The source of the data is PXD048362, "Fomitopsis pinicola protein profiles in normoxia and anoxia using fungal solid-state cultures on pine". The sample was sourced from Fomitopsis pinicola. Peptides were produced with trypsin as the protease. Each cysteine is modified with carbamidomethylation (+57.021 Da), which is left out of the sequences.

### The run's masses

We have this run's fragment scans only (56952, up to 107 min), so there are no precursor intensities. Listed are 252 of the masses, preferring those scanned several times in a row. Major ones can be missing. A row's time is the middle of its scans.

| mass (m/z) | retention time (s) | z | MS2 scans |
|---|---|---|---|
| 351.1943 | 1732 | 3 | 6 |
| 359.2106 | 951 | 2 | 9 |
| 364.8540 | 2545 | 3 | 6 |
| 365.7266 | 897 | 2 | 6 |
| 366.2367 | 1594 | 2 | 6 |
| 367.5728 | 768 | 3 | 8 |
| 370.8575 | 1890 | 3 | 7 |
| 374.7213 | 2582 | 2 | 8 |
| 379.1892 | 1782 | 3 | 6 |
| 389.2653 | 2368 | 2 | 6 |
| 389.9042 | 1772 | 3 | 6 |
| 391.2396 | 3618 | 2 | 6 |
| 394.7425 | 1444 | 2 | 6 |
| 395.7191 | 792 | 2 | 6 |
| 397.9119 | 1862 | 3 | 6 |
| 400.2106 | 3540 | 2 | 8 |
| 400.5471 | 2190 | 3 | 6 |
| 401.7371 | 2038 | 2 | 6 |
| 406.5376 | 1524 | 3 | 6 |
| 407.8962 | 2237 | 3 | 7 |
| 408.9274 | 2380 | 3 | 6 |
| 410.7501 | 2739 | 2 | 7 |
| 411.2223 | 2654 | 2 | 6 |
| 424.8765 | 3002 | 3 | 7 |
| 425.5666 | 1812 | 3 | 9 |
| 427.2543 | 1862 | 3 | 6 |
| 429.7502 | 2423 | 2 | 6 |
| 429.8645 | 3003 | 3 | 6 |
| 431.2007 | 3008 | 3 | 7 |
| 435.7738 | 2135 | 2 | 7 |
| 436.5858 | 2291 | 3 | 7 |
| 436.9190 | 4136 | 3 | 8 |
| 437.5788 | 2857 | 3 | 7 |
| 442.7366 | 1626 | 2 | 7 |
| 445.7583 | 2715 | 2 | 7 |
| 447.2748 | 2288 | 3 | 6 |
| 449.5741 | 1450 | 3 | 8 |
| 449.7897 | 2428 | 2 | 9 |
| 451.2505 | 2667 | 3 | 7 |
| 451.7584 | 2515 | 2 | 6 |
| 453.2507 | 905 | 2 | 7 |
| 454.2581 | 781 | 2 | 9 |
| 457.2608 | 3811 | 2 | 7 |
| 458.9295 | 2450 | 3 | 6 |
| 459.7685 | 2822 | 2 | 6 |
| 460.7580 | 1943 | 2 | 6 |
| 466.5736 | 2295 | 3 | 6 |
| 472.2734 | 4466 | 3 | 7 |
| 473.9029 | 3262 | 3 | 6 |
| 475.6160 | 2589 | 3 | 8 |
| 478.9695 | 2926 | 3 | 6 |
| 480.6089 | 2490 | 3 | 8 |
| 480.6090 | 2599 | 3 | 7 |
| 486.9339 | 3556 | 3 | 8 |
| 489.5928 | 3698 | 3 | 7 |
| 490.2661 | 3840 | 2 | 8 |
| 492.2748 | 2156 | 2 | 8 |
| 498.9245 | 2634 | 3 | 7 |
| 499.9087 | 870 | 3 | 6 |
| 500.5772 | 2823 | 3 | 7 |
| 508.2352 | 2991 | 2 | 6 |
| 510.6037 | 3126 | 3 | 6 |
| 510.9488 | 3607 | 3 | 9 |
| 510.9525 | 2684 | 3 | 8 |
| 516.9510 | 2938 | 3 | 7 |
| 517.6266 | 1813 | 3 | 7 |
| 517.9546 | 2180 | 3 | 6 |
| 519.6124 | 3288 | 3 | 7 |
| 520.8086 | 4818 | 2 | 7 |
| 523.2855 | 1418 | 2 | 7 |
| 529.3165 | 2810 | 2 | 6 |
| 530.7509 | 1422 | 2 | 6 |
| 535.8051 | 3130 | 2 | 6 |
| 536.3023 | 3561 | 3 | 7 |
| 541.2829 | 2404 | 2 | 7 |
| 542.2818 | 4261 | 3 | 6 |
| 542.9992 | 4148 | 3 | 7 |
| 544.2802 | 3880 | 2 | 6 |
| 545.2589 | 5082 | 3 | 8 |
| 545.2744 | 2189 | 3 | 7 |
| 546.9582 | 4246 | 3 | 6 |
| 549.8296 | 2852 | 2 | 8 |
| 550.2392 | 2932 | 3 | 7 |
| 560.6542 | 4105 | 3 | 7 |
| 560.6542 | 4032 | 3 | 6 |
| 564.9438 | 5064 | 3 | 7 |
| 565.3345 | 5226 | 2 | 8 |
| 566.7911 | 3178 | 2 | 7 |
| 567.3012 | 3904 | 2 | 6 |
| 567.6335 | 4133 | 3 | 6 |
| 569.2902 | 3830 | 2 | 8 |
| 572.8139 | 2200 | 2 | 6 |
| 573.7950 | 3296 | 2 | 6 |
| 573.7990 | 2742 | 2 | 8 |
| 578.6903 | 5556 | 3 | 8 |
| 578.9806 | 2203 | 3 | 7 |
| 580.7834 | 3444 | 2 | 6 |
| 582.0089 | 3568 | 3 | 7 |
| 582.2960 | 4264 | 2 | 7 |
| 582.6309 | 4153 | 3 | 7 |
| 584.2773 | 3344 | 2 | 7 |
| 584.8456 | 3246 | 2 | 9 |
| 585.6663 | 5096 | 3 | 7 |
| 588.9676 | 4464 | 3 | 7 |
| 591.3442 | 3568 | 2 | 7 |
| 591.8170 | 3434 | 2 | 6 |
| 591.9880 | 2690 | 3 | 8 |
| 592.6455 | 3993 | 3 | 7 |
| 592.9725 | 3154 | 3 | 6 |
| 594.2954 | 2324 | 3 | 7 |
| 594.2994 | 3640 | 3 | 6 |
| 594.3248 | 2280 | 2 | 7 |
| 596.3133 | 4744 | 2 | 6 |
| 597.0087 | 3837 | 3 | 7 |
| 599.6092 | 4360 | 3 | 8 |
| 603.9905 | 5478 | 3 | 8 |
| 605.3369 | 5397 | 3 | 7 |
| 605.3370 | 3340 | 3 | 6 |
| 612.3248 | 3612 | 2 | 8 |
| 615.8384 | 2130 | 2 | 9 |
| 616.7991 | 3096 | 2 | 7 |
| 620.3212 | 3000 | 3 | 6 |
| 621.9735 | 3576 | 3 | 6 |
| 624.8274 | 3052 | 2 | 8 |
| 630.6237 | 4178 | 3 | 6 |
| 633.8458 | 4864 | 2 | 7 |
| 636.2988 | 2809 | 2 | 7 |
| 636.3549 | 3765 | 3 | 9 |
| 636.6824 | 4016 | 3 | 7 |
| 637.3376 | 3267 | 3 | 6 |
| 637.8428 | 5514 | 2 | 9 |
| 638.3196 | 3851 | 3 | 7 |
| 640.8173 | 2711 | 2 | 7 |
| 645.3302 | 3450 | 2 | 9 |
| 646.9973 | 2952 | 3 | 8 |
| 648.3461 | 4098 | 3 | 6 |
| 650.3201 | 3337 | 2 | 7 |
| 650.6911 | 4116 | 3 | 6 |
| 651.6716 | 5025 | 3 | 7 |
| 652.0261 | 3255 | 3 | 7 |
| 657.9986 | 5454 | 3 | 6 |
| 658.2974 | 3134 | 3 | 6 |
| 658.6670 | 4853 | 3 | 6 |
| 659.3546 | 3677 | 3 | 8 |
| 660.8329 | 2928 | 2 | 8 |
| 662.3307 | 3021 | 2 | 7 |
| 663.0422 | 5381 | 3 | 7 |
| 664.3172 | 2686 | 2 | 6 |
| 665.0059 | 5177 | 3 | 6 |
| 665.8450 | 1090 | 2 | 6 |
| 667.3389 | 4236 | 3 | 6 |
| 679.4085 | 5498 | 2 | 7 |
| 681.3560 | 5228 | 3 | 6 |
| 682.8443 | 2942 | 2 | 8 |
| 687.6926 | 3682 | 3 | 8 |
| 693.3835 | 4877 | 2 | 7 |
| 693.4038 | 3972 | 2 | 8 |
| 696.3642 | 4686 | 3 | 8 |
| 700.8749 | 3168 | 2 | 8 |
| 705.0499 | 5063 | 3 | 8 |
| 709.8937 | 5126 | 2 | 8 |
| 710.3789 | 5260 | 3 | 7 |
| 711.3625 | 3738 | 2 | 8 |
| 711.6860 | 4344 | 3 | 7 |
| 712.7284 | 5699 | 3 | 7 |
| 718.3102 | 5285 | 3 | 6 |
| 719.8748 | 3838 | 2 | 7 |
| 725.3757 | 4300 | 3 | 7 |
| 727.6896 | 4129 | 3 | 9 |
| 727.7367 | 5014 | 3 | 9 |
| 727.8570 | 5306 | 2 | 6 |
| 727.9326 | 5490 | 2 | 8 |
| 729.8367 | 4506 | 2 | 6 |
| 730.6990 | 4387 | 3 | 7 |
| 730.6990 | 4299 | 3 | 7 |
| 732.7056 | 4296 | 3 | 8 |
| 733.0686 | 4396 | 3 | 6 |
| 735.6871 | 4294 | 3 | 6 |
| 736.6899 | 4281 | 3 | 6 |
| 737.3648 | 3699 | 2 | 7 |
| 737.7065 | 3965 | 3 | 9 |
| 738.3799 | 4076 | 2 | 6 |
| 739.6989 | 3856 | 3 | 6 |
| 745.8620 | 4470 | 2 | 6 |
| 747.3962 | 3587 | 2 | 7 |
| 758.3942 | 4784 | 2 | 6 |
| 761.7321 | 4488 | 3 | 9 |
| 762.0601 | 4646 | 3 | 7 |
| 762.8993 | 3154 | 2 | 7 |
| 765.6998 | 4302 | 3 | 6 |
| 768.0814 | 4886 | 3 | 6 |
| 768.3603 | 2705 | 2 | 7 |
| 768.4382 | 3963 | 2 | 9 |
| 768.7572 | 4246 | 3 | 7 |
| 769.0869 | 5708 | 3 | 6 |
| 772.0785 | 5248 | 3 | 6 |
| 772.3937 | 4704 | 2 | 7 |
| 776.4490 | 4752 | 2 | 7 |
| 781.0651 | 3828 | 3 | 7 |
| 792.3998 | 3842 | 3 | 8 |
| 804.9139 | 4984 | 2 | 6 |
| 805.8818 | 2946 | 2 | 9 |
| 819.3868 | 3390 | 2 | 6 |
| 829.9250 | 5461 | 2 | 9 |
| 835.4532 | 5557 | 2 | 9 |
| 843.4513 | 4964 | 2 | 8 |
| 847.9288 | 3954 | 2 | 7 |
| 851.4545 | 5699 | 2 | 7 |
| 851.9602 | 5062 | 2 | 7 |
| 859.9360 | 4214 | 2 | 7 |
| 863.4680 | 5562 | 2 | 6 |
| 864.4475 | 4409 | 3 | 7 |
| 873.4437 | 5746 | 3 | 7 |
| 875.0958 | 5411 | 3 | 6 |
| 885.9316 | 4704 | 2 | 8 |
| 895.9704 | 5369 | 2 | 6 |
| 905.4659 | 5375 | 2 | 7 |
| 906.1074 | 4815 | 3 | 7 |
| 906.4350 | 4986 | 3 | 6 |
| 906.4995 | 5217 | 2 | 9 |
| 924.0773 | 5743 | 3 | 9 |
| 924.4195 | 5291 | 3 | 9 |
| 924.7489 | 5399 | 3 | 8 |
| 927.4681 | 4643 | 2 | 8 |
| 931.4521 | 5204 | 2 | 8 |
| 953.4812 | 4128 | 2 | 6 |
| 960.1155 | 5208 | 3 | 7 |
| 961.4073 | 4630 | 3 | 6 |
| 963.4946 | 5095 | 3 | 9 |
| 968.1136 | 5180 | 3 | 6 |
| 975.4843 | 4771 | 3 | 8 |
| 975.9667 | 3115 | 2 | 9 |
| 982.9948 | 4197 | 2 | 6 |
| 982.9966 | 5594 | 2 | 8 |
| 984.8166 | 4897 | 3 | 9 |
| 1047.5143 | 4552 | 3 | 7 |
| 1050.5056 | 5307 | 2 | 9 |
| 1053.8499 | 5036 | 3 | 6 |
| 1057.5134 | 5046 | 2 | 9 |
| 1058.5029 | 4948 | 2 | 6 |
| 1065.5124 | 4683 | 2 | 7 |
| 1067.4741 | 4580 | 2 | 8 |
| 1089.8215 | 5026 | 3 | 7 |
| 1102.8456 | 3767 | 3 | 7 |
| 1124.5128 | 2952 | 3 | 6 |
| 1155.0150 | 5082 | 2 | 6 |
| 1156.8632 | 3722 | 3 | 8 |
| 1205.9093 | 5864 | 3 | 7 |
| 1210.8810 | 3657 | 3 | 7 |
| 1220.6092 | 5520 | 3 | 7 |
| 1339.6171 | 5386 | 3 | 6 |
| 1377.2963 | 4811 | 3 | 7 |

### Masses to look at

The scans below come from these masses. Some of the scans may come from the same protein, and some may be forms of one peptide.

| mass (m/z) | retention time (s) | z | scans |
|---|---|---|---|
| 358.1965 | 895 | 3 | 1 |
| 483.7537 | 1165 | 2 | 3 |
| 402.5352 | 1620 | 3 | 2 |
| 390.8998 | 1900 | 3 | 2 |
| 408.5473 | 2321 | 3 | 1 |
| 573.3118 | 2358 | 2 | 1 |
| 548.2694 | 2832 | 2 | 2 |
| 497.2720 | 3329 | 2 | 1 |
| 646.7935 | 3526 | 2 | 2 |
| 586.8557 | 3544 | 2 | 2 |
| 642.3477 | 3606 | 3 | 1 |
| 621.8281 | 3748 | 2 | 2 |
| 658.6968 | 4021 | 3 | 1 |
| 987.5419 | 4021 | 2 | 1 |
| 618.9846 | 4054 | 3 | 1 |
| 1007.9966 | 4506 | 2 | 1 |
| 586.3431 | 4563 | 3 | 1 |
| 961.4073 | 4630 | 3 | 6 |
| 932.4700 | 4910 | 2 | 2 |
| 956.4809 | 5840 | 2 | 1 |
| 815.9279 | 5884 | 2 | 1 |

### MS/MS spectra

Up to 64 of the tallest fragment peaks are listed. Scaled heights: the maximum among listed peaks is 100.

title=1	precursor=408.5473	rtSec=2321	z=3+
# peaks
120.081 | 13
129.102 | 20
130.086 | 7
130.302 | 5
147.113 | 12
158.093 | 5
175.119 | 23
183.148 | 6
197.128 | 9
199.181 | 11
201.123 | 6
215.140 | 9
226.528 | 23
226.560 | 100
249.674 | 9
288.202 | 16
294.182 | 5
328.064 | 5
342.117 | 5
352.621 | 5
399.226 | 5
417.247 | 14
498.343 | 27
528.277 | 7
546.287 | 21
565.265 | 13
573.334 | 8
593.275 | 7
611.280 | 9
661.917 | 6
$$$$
Best candidate: KYSDALEELR
Probability correct: 99%
Alternatives: nothing close
Interpreted peaks: 158.093 is y1-NH3 | 175.119 is y1 | 288.202 is y2 | 417.247 is y3 | 528.277 is y4-H2O | 546.287 is y4 | 565.265 is b5

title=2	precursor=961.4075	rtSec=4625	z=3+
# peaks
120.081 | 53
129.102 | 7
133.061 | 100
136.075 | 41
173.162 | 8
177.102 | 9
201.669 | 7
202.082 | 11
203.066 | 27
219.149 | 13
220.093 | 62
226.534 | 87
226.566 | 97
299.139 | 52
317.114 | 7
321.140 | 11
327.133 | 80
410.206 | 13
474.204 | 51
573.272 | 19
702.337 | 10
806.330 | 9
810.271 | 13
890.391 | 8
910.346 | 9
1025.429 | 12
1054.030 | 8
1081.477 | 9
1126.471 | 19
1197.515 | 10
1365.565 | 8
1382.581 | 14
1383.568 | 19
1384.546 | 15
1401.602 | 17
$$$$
Best candidate: YYFVYNSDSNEVGFATTSHTYDTSN
Probability correct: 90%
Alternatives: nothing close
Interpreted peaks: 120.081 is immonium F | 133.061 is y1 | 136.075 is immonium Y | 202.082 is y2-H2O | 203.066 is y2-NH3 | 220.093 is y2 | 299.139 is a2 | 321.140 is y3 | 327.133 is b2 | 410.206 is internal YFV | 474.204 is b3 | 573.272 is b4 | 1025.429 is y9 | 1126.471 is y10 | 1197.515 is y11 | 1382.581 is b11 | 1383.568 is y13-H2O | 1384.546 is y13-NH3 | 1401.602 is y13

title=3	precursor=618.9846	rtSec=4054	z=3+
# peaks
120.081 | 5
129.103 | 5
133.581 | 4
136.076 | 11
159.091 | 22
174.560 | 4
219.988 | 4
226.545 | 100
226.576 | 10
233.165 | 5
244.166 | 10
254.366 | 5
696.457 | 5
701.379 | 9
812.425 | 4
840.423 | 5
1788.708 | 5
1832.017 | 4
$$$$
Best candidate: LHEEFLAWQASGELPK
Probability correct: 60%
Alternatives: nothing close
Interpreted peaks: 120.081 is immonium F | 129.103 is y1-H2O | 159.091 is immonium W | 244.166 is y2 | 701.379 is y7 | 812.425 is y8-NH3 | 840.423 is b7

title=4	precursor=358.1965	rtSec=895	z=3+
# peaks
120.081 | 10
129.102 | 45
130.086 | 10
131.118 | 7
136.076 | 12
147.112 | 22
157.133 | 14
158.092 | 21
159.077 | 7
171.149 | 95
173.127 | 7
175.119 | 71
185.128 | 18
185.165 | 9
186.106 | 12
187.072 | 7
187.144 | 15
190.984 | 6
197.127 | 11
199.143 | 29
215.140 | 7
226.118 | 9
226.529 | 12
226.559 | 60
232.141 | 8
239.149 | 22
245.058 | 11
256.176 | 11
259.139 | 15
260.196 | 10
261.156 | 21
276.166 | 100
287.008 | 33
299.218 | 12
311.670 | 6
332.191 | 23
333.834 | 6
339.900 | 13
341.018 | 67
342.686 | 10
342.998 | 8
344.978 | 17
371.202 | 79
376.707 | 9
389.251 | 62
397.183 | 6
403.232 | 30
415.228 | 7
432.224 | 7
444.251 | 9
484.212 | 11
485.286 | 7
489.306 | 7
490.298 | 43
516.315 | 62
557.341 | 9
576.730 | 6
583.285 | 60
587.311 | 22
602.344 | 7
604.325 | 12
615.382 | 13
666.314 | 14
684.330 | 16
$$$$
Best candidate: VRDPDTLTR
Probability correct: 99%
Alternatives: nothing close
Interpreted peaks: 120.081 is b2-NH3++ | 158.092 is y1-NH3 | 175.119 is y1 | 186.106 is b3++ | 187.144 is internal TL-CO | 197.127 is internal TL-H2O | 215.140 is internal TL | 226.118 is b4-NH3++ | 239.149 is b2-NH3 | 256.176 is b2 | 259.139 is y2-NH3 | 276.166 is y2 | 342.686 is y6-H2O++ | 371.202 is b3 | 389.251 is y3 | 484.212 is internal RDPD | 490.298 is y4 | 583.285 is b5 | 587.311 is y5-H2O | 666.314 is b6-H2O | 684.330 is b6

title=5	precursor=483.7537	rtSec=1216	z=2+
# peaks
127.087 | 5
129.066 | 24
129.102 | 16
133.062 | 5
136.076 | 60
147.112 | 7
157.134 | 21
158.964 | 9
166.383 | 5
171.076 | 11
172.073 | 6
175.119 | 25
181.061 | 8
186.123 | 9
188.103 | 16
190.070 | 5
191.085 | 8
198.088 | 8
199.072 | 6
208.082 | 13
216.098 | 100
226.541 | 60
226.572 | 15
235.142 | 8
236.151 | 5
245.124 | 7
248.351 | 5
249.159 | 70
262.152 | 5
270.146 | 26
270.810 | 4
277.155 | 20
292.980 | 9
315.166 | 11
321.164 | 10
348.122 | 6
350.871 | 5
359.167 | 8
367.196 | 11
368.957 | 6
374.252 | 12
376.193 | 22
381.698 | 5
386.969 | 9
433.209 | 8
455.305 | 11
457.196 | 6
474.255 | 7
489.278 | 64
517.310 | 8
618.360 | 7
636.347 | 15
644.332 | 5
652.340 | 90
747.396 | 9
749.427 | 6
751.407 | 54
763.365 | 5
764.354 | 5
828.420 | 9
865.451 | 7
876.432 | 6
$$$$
Best candidate: TNVYINSR
Probability correct: 99%
Alternatives: nothing close
Interpreted peaks: 136.076 is immonium Y | 175.119 is y1 | 188.103 is a2 | 198.088 is b2-H2O | 199.072 is b2-NH3 | 216.098 is b2 | 245.124 is y2-NH3 | 249.159 is internal YI-CO | 262.152 is y2 | 277.155 is internal YI | 315.166 is b3 | 359.167 is y3-NH3 | 376.193 is y3 | 489.278 is y4 | 652.340 is y5 | 751.407 is y6 | 865.451 is y7

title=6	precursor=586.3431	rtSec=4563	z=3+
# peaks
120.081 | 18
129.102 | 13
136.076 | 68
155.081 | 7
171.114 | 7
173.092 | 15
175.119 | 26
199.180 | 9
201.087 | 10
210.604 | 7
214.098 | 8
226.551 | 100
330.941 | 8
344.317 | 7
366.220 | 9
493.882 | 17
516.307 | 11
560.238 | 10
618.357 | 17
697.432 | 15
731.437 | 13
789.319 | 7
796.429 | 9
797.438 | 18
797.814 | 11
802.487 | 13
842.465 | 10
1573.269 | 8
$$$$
Best candidate: AETALKDILALSDKLR
Probability correct: 90%
Alternatives: nothing close
Interpreted peaks: 173.092 is a2 | 175.119 is y1 | 201.087 is b2 | 366.220 is y6++ | 618.357 is y5 | 731.437 is y6 | 802.487 is y7 | 842.465 is b8

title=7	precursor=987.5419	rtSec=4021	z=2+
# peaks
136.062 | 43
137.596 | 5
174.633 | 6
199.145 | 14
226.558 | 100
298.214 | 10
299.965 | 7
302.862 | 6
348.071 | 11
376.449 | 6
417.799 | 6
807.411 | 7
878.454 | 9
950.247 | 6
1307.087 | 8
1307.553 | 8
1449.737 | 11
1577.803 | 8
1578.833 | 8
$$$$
Best candidate: VVVVGAGSGGLTVANQIYNR
Probability correct: 90%
Alternatives: nothing close
Interpreted peaks: 199.145 is b2 | 298.214 is b3 | 807.411 is y6 | 878.454 is y7 | 1449.737 is y14 | 1577.803 is y16

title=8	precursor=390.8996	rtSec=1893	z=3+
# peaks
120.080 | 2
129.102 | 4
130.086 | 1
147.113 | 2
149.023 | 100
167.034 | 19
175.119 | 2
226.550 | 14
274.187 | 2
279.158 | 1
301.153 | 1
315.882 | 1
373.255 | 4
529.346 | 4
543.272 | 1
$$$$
Best candidate: GKDLEVGVVVR
Probability correct: 90%
Alternatives: nothing close
Interpreted peaks: 175.119 is y1 | 274.187 is y2 | 301.153 is b3 | 373.255 is y3 | 529.346 is y5 | 543.272 is b5

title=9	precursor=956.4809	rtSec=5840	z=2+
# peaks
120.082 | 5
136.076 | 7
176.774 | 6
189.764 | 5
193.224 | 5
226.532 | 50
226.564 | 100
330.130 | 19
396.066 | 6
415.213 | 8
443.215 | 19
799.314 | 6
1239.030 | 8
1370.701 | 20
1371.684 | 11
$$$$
Best candidate: DVDLVPLGIALDDQEDGK
Probability correct: 60%
Alternatives: nothing close
Interpreted peaks: 330.130 is b3 | 443.215 is b4 | 1370.701 is y13

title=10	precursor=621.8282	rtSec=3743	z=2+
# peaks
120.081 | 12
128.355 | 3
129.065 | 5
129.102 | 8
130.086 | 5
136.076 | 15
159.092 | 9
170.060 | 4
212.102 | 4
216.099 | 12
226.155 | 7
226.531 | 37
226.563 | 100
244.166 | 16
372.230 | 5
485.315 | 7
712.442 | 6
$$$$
Best candidate: TNWENIAGLPK
Probability correct: 90%
Alternatives: nothing close
Interpreted peaks: 129.102 is y1-H2O | 130.086 is y1-NH3 | 159.092 is immonium W | 216.099 is b2 | 226.155 is y2-H2O | 244.166 is y2 | 485.315 is y5 | 712.442 is y7

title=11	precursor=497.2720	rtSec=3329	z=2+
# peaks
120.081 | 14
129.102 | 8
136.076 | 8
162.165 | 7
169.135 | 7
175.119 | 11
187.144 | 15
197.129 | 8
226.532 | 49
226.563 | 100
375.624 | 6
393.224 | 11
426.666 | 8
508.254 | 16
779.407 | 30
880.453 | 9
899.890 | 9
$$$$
Best candidate: LTSALDAFR
Probability correct: 99%
Alternatives: nothing close
Interpreted peaks: 120.081 is immonium F | 175.119 is y1 | 187.144 is a2 | 197.129 is b2-H2O | 393.224 is y3 | 508.254 is y4 | 779.407 is y7 | 880.453 is y8

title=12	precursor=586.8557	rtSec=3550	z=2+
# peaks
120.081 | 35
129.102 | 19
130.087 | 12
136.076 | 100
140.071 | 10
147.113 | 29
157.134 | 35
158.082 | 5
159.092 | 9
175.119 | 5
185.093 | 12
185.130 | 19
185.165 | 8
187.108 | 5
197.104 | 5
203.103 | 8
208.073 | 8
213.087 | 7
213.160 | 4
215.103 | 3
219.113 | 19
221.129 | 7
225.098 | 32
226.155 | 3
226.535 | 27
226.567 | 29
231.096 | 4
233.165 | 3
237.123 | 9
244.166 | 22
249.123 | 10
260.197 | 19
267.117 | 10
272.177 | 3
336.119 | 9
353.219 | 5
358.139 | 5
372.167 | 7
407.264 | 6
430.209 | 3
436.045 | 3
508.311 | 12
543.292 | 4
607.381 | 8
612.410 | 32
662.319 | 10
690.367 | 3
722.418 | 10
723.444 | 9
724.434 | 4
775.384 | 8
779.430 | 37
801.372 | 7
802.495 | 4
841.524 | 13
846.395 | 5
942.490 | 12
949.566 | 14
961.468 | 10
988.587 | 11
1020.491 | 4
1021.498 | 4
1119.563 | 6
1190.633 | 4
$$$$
Best candidate: AIFTQPVGVIK
Probability correct: 99%
Alternatives: nothing close
Interpreted peaks: 120.081 is immonium F | 129.102 is y1-H2O | 130.087 is y1-NH3 | 147.113 is y1 | 157.134 is a2 | 185.130 is b2 | 260.197 is y2 | 353.219 is internal PVGV | 543.292 is b5-H2O | 612.410 is y6 | 723.444 is y7-NH3 | 841.524 is y8 | 988.587 is y9
Probably mixed in: ETYGDVTFLK (2+, m/z 586.80): 231.096 is b2 | 407.264 is y3 | 508.311 is y4 | 607.381 is y5 | 779.430 is y7

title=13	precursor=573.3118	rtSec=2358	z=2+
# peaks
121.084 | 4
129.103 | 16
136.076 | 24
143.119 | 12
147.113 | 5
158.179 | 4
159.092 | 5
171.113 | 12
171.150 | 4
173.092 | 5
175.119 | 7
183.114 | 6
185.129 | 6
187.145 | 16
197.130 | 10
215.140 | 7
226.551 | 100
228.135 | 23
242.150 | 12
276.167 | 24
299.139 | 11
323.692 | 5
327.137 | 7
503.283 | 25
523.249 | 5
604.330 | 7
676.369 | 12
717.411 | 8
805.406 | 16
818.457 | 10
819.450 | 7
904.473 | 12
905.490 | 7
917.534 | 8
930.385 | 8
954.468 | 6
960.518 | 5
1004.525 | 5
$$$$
Best candidate: AAVVETLADTR
Probability correct: 99%
Alternatives: nothing close
Interpreted peaks: 175.119 is y1 | 242.150 is b3 | 276.167 is y2 | 676.369 is y6 | 805.406 is y7 | 904.473 is y8

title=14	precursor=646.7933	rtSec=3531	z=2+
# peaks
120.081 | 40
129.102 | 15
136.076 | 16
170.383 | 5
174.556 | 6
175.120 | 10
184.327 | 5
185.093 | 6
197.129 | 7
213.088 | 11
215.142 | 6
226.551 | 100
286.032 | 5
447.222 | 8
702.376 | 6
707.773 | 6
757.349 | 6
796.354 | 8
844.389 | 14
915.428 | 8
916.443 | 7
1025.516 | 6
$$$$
Best candidate: ETFASYFGDQK
Probability correct: 90%
Alternatives: nothing close
Interpreted peaks: 120.081 is immonium F | 129.102 is y1-H2O | 136.076 is immonium Y | 213.088 is b2-H2O | 447.222 is y4 | 757.349 is y6 | 844.389 is y7 | 915.428 is y8

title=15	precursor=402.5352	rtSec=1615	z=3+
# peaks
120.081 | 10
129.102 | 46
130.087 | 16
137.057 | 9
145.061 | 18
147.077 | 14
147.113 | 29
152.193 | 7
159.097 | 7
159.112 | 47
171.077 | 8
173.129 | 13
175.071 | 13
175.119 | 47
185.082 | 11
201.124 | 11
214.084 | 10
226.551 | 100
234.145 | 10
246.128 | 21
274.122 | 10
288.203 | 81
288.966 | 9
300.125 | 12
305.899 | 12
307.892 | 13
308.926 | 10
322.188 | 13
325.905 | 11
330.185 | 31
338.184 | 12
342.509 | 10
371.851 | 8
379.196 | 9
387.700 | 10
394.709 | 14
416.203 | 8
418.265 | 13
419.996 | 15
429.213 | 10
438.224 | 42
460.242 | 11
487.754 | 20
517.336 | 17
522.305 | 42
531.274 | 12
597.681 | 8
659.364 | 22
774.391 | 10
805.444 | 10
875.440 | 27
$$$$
Best candidate: GSSVTDHSIFR
Probability correct: 99%
Alternatives: nothing close
Interpreted peaks: 120.081 is immonium F | 145.061 is b2 | 175.119 is y1 | 214.084 is b3-H2O | 322.188 is y2 | 330.185 is y5++ | 338.184 is internal HSI | 387.700 is y6++ | 429.213 is y7-H2O++ | 438.224 is y7++ | 487.754 is y8++ | 522.305 is y4 | 531.274 is y9++ | 659.364 is y5 | 774.391 is y6 | 875.440 is y7

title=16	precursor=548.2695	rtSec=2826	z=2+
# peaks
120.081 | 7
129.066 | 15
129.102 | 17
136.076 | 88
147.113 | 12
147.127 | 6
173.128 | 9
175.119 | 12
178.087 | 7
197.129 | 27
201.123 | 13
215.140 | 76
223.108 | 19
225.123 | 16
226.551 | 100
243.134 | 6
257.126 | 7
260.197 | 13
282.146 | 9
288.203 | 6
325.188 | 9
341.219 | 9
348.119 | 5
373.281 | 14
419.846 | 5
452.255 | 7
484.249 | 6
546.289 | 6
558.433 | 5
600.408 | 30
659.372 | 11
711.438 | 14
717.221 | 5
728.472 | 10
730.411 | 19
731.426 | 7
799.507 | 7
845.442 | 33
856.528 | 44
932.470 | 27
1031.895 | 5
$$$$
Compared with scan 1, the neutral mass is about 128.10 Da lighter. Recurring here: scan 1's y1, y2 and y4.
Best candidate: YSDALEELR
Probability correct: 99%
Alternatives: nothing close
Interpreted peaks: 136.076 is immonium Y | 175.119 is y1 | 223.108 is a2 | 288.203 is y2 | 348.119 is b3-H2O | 546.289 is y4 | 659.372 is y5 | 730.411 is y6 | 845.442 is y7 | 932.470 is y8

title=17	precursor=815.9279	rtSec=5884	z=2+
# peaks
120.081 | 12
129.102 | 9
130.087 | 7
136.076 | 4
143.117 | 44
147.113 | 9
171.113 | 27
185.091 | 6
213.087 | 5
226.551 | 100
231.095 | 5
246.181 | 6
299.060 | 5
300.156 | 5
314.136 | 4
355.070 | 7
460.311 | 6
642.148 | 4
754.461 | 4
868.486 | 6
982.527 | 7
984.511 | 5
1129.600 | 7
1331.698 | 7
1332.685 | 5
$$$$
Best candidate: GIETTFNNFFTLVK
Probability correct: 99%
Alternatives: nothing close
Interpreted peaks: 120.081 is immonium F | 129.102 is y1-H2O | 130.087 is y1-NH3 | 143.117 is a2 | 147.113 is y1 | 171.113 is b2 | 246.181 is y2 | 300.156 is b3 | 460.311 is y4 | 754.461 is y6 | 868.486 is y7 | 982.527 is y8 | 1129.600 is y9 | 1331.698 is y11

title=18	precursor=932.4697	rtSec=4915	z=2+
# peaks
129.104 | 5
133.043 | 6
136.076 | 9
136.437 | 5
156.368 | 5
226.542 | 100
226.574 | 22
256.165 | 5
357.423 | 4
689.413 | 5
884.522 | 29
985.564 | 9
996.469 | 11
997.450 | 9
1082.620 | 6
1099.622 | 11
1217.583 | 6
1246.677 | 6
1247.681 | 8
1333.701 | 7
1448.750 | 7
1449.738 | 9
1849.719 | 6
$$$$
Best candidate: AALCDSFNTPEALSVLR
Probability correct: 90%
Alternatives: nothing close
Interpreted peaks: 133.043 is immonium C(cam) | 256.165 is b3 | 884.522 is y8 | 985.564 is y9 | 1099.622 is y10 | 1246.677 is y11 | 1247.681 is y11 isotope | 1333.701 is y12 | 1448.750 is y13

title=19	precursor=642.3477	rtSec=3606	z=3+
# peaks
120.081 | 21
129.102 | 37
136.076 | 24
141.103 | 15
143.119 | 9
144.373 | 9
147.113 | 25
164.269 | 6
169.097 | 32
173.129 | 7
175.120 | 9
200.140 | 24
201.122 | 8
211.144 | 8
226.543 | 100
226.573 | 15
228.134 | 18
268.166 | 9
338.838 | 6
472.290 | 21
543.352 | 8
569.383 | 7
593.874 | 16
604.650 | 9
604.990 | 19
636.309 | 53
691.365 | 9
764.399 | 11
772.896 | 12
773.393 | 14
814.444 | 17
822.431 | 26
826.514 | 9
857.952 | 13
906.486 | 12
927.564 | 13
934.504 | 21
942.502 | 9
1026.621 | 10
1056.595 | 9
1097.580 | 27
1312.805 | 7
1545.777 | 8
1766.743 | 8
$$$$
Best candidate: unassigned

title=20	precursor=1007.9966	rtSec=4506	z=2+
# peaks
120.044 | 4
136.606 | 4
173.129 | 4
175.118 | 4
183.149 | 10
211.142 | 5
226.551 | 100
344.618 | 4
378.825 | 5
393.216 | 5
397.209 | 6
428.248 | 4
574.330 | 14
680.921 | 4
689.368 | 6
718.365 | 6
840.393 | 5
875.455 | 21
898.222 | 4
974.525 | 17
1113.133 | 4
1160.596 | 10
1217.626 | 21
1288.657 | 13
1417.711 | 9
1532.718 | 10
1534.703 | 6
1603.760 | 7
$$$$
Best candidate: NSPLADEAGWVSVDQGTLR
Probability correct: 99%
Alternatives: nothing close
Interpreted peaks: 175.118 is y1 | 183.149 is internal PL-CO | 211.142 is internal PL | 397.209 is internal PLAD | 574.330 is y5 | 689.368 is y6 | 875.455 is y8 | 974.525 is y9 | 1160.596 is y10 | 1217.626 is y11 | 1288.657 is y12 | 1417.711 is y13 | 1532.718 is y14 | 1603.760 is y15

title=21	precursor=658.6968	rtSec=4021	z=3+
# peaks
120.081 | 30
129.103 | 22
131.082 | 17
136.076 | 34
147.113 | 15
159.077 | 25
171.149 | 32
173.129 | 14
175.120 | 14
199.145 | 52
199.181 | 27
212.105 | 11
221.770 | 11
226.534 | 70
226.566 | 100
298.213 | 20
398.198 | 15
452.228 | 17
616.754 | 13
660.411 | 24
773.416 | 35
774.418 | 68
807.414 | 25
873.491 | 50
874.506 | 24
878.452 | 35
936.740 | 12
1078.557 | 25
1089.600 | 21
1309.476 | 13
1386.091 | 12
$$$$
Same neutral mass as scan 7, at another charge and at about the same time. Recurring here: that scan's b2, b3, y6 and y7.
Best candidate: VVVVGAGSGGLTVANQIYNR
Probability correct: 90%
Alternatives: nothing close
Interpreted peaks: 136.076 is immonium Y | 171.149 is a2 | 175.120 is y1 | 199.145 is b2 | 298.213 is b3 | 452.228 is y3 | 807.414 is y6 | 878.452 is y7 | 1078.557 is y9

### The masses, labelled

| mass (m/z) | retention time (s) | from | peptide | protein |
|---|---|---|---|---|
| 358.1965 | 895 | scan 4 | VRDPDTLTR | cysteine--tRNA ligase (S8FU15) |
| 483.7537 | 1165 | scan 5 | TNVYINSR | cysteine--tRNA ligase (S8FU15) |
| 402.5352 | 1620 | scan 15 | GSSVTDHSIFR | cysteine--tRNA ligase (S8FU15) |
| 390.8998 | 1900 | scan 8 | GKDLEVGVVVR | cysteine--tRNA ligase (S8FU15) |
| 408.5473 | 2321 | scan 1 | KYSDALEELR | Sulfide:quinone oxidoreductase, mitochondrial (S8ESX1) |
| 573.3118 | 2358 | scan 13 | AAVVETLADTR | ER transporter 6TM N-terminal domain-containing protein (S8DV52) |
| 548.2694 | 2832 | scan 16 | YSDALEELR | Sulfide:quinone oxidoreductase, mitochondrial (S8ESX1) |
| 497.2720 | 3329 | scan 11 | LTSALDAFR | ER transporter 6TM N-terminal domain-containing protein (S8DV52) |
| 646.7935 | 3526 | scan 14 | ETFASYFGDQK | Sulfide:quinone oxidoreductase, mitochondrial (S8ESX1) |
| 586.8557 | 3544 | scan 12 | AIFTQPVGVIK | Sulfide:quinone oxidoreductase, mitochondrial (S8ESX1) |
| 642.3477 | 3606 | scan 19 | unassigned | - |
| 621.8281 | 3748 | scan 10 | TNWENIAGLPK | Sulfide:quinone oxidoreductase, mitochondrial (S8ESX1) |
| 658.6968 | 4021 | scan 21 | VVVVGAGSGGLTVANQIYNR | Sulfide:quinone oxidoreductase, mitochondrial (S8ESX1) |
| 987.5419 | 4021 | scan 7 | VVVVGAGSGGLTVANQIYNR | Sulfide:quinone oxidoreductase, mitochondrial (S8ESX1) |
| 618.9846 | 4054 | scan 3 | LHEEFLAWQASGELPK (uncertain) | cysteine--tRNA ligase (S8FU15), if the peptide is right |
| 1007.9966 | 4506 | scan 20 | NSPLADEAGWVSVDQGTLR | Sulfide:quinone oxidoreductase, mitochondrial (S8ESX1) |
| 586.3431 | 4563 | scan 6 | AETALKDILALSDKLR | cysteine--tRNA ligase (S8FU15) |
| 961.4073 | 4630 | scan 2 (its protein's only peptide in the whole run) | YYFVYNSDSNEVGFATTSHTYDTSN | Peptidase A1 domain-containing protein (S8EBM9) (rests on one peptide) |
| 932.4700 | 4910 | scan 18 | AALCDSFNTPEALSVLR | cysteine--tRNA ligase (S8FU15) |
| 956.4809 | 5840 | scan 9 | DVDLVPLGIALDDQEDGK (uncertain) | cysteine--tRNA ligase (S8FU15), if the peptide is right |
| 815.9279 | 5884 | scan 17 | GIETTFNNFFTLVK | cysteine--tRNA ligase (S8FU15) |

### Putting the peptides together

- Scans 1, 7, 10, 12, 14, 16, 20 and 21: 7 peptides of Sulfide:quinone oxidoreductase, mitochondrial (FOMPIDRAFT_148205, S8ESX1, Fomitopsis schrenkii). These scans cover residues 36-55, 146-156, 189-199, 240-249, 303-321 and 401-411 of its 457 residues.
- Scans 4, 5, 6, 8, 15, 17 and 18: 7 peptides of cysteine--tRNA ligase (FOMPIDRAFT_1113207, S8FU15, Fomitopsis schrenkii). These scans cover residues 226-236, 255-263, 474-487, 525-541, 547-565 and 628-643 of its 777 residues. Scans 3 and 9 may belong here too.
- Scans 11 and 13: 2 peptides of ER transporter 6TM N-terminal domain-containing protein (FOMPIDRAFT_1038634, S8DV52, Fomitopsis schrenkii). These scans cover residues 428-438 and 471-479 of its 1049 residues.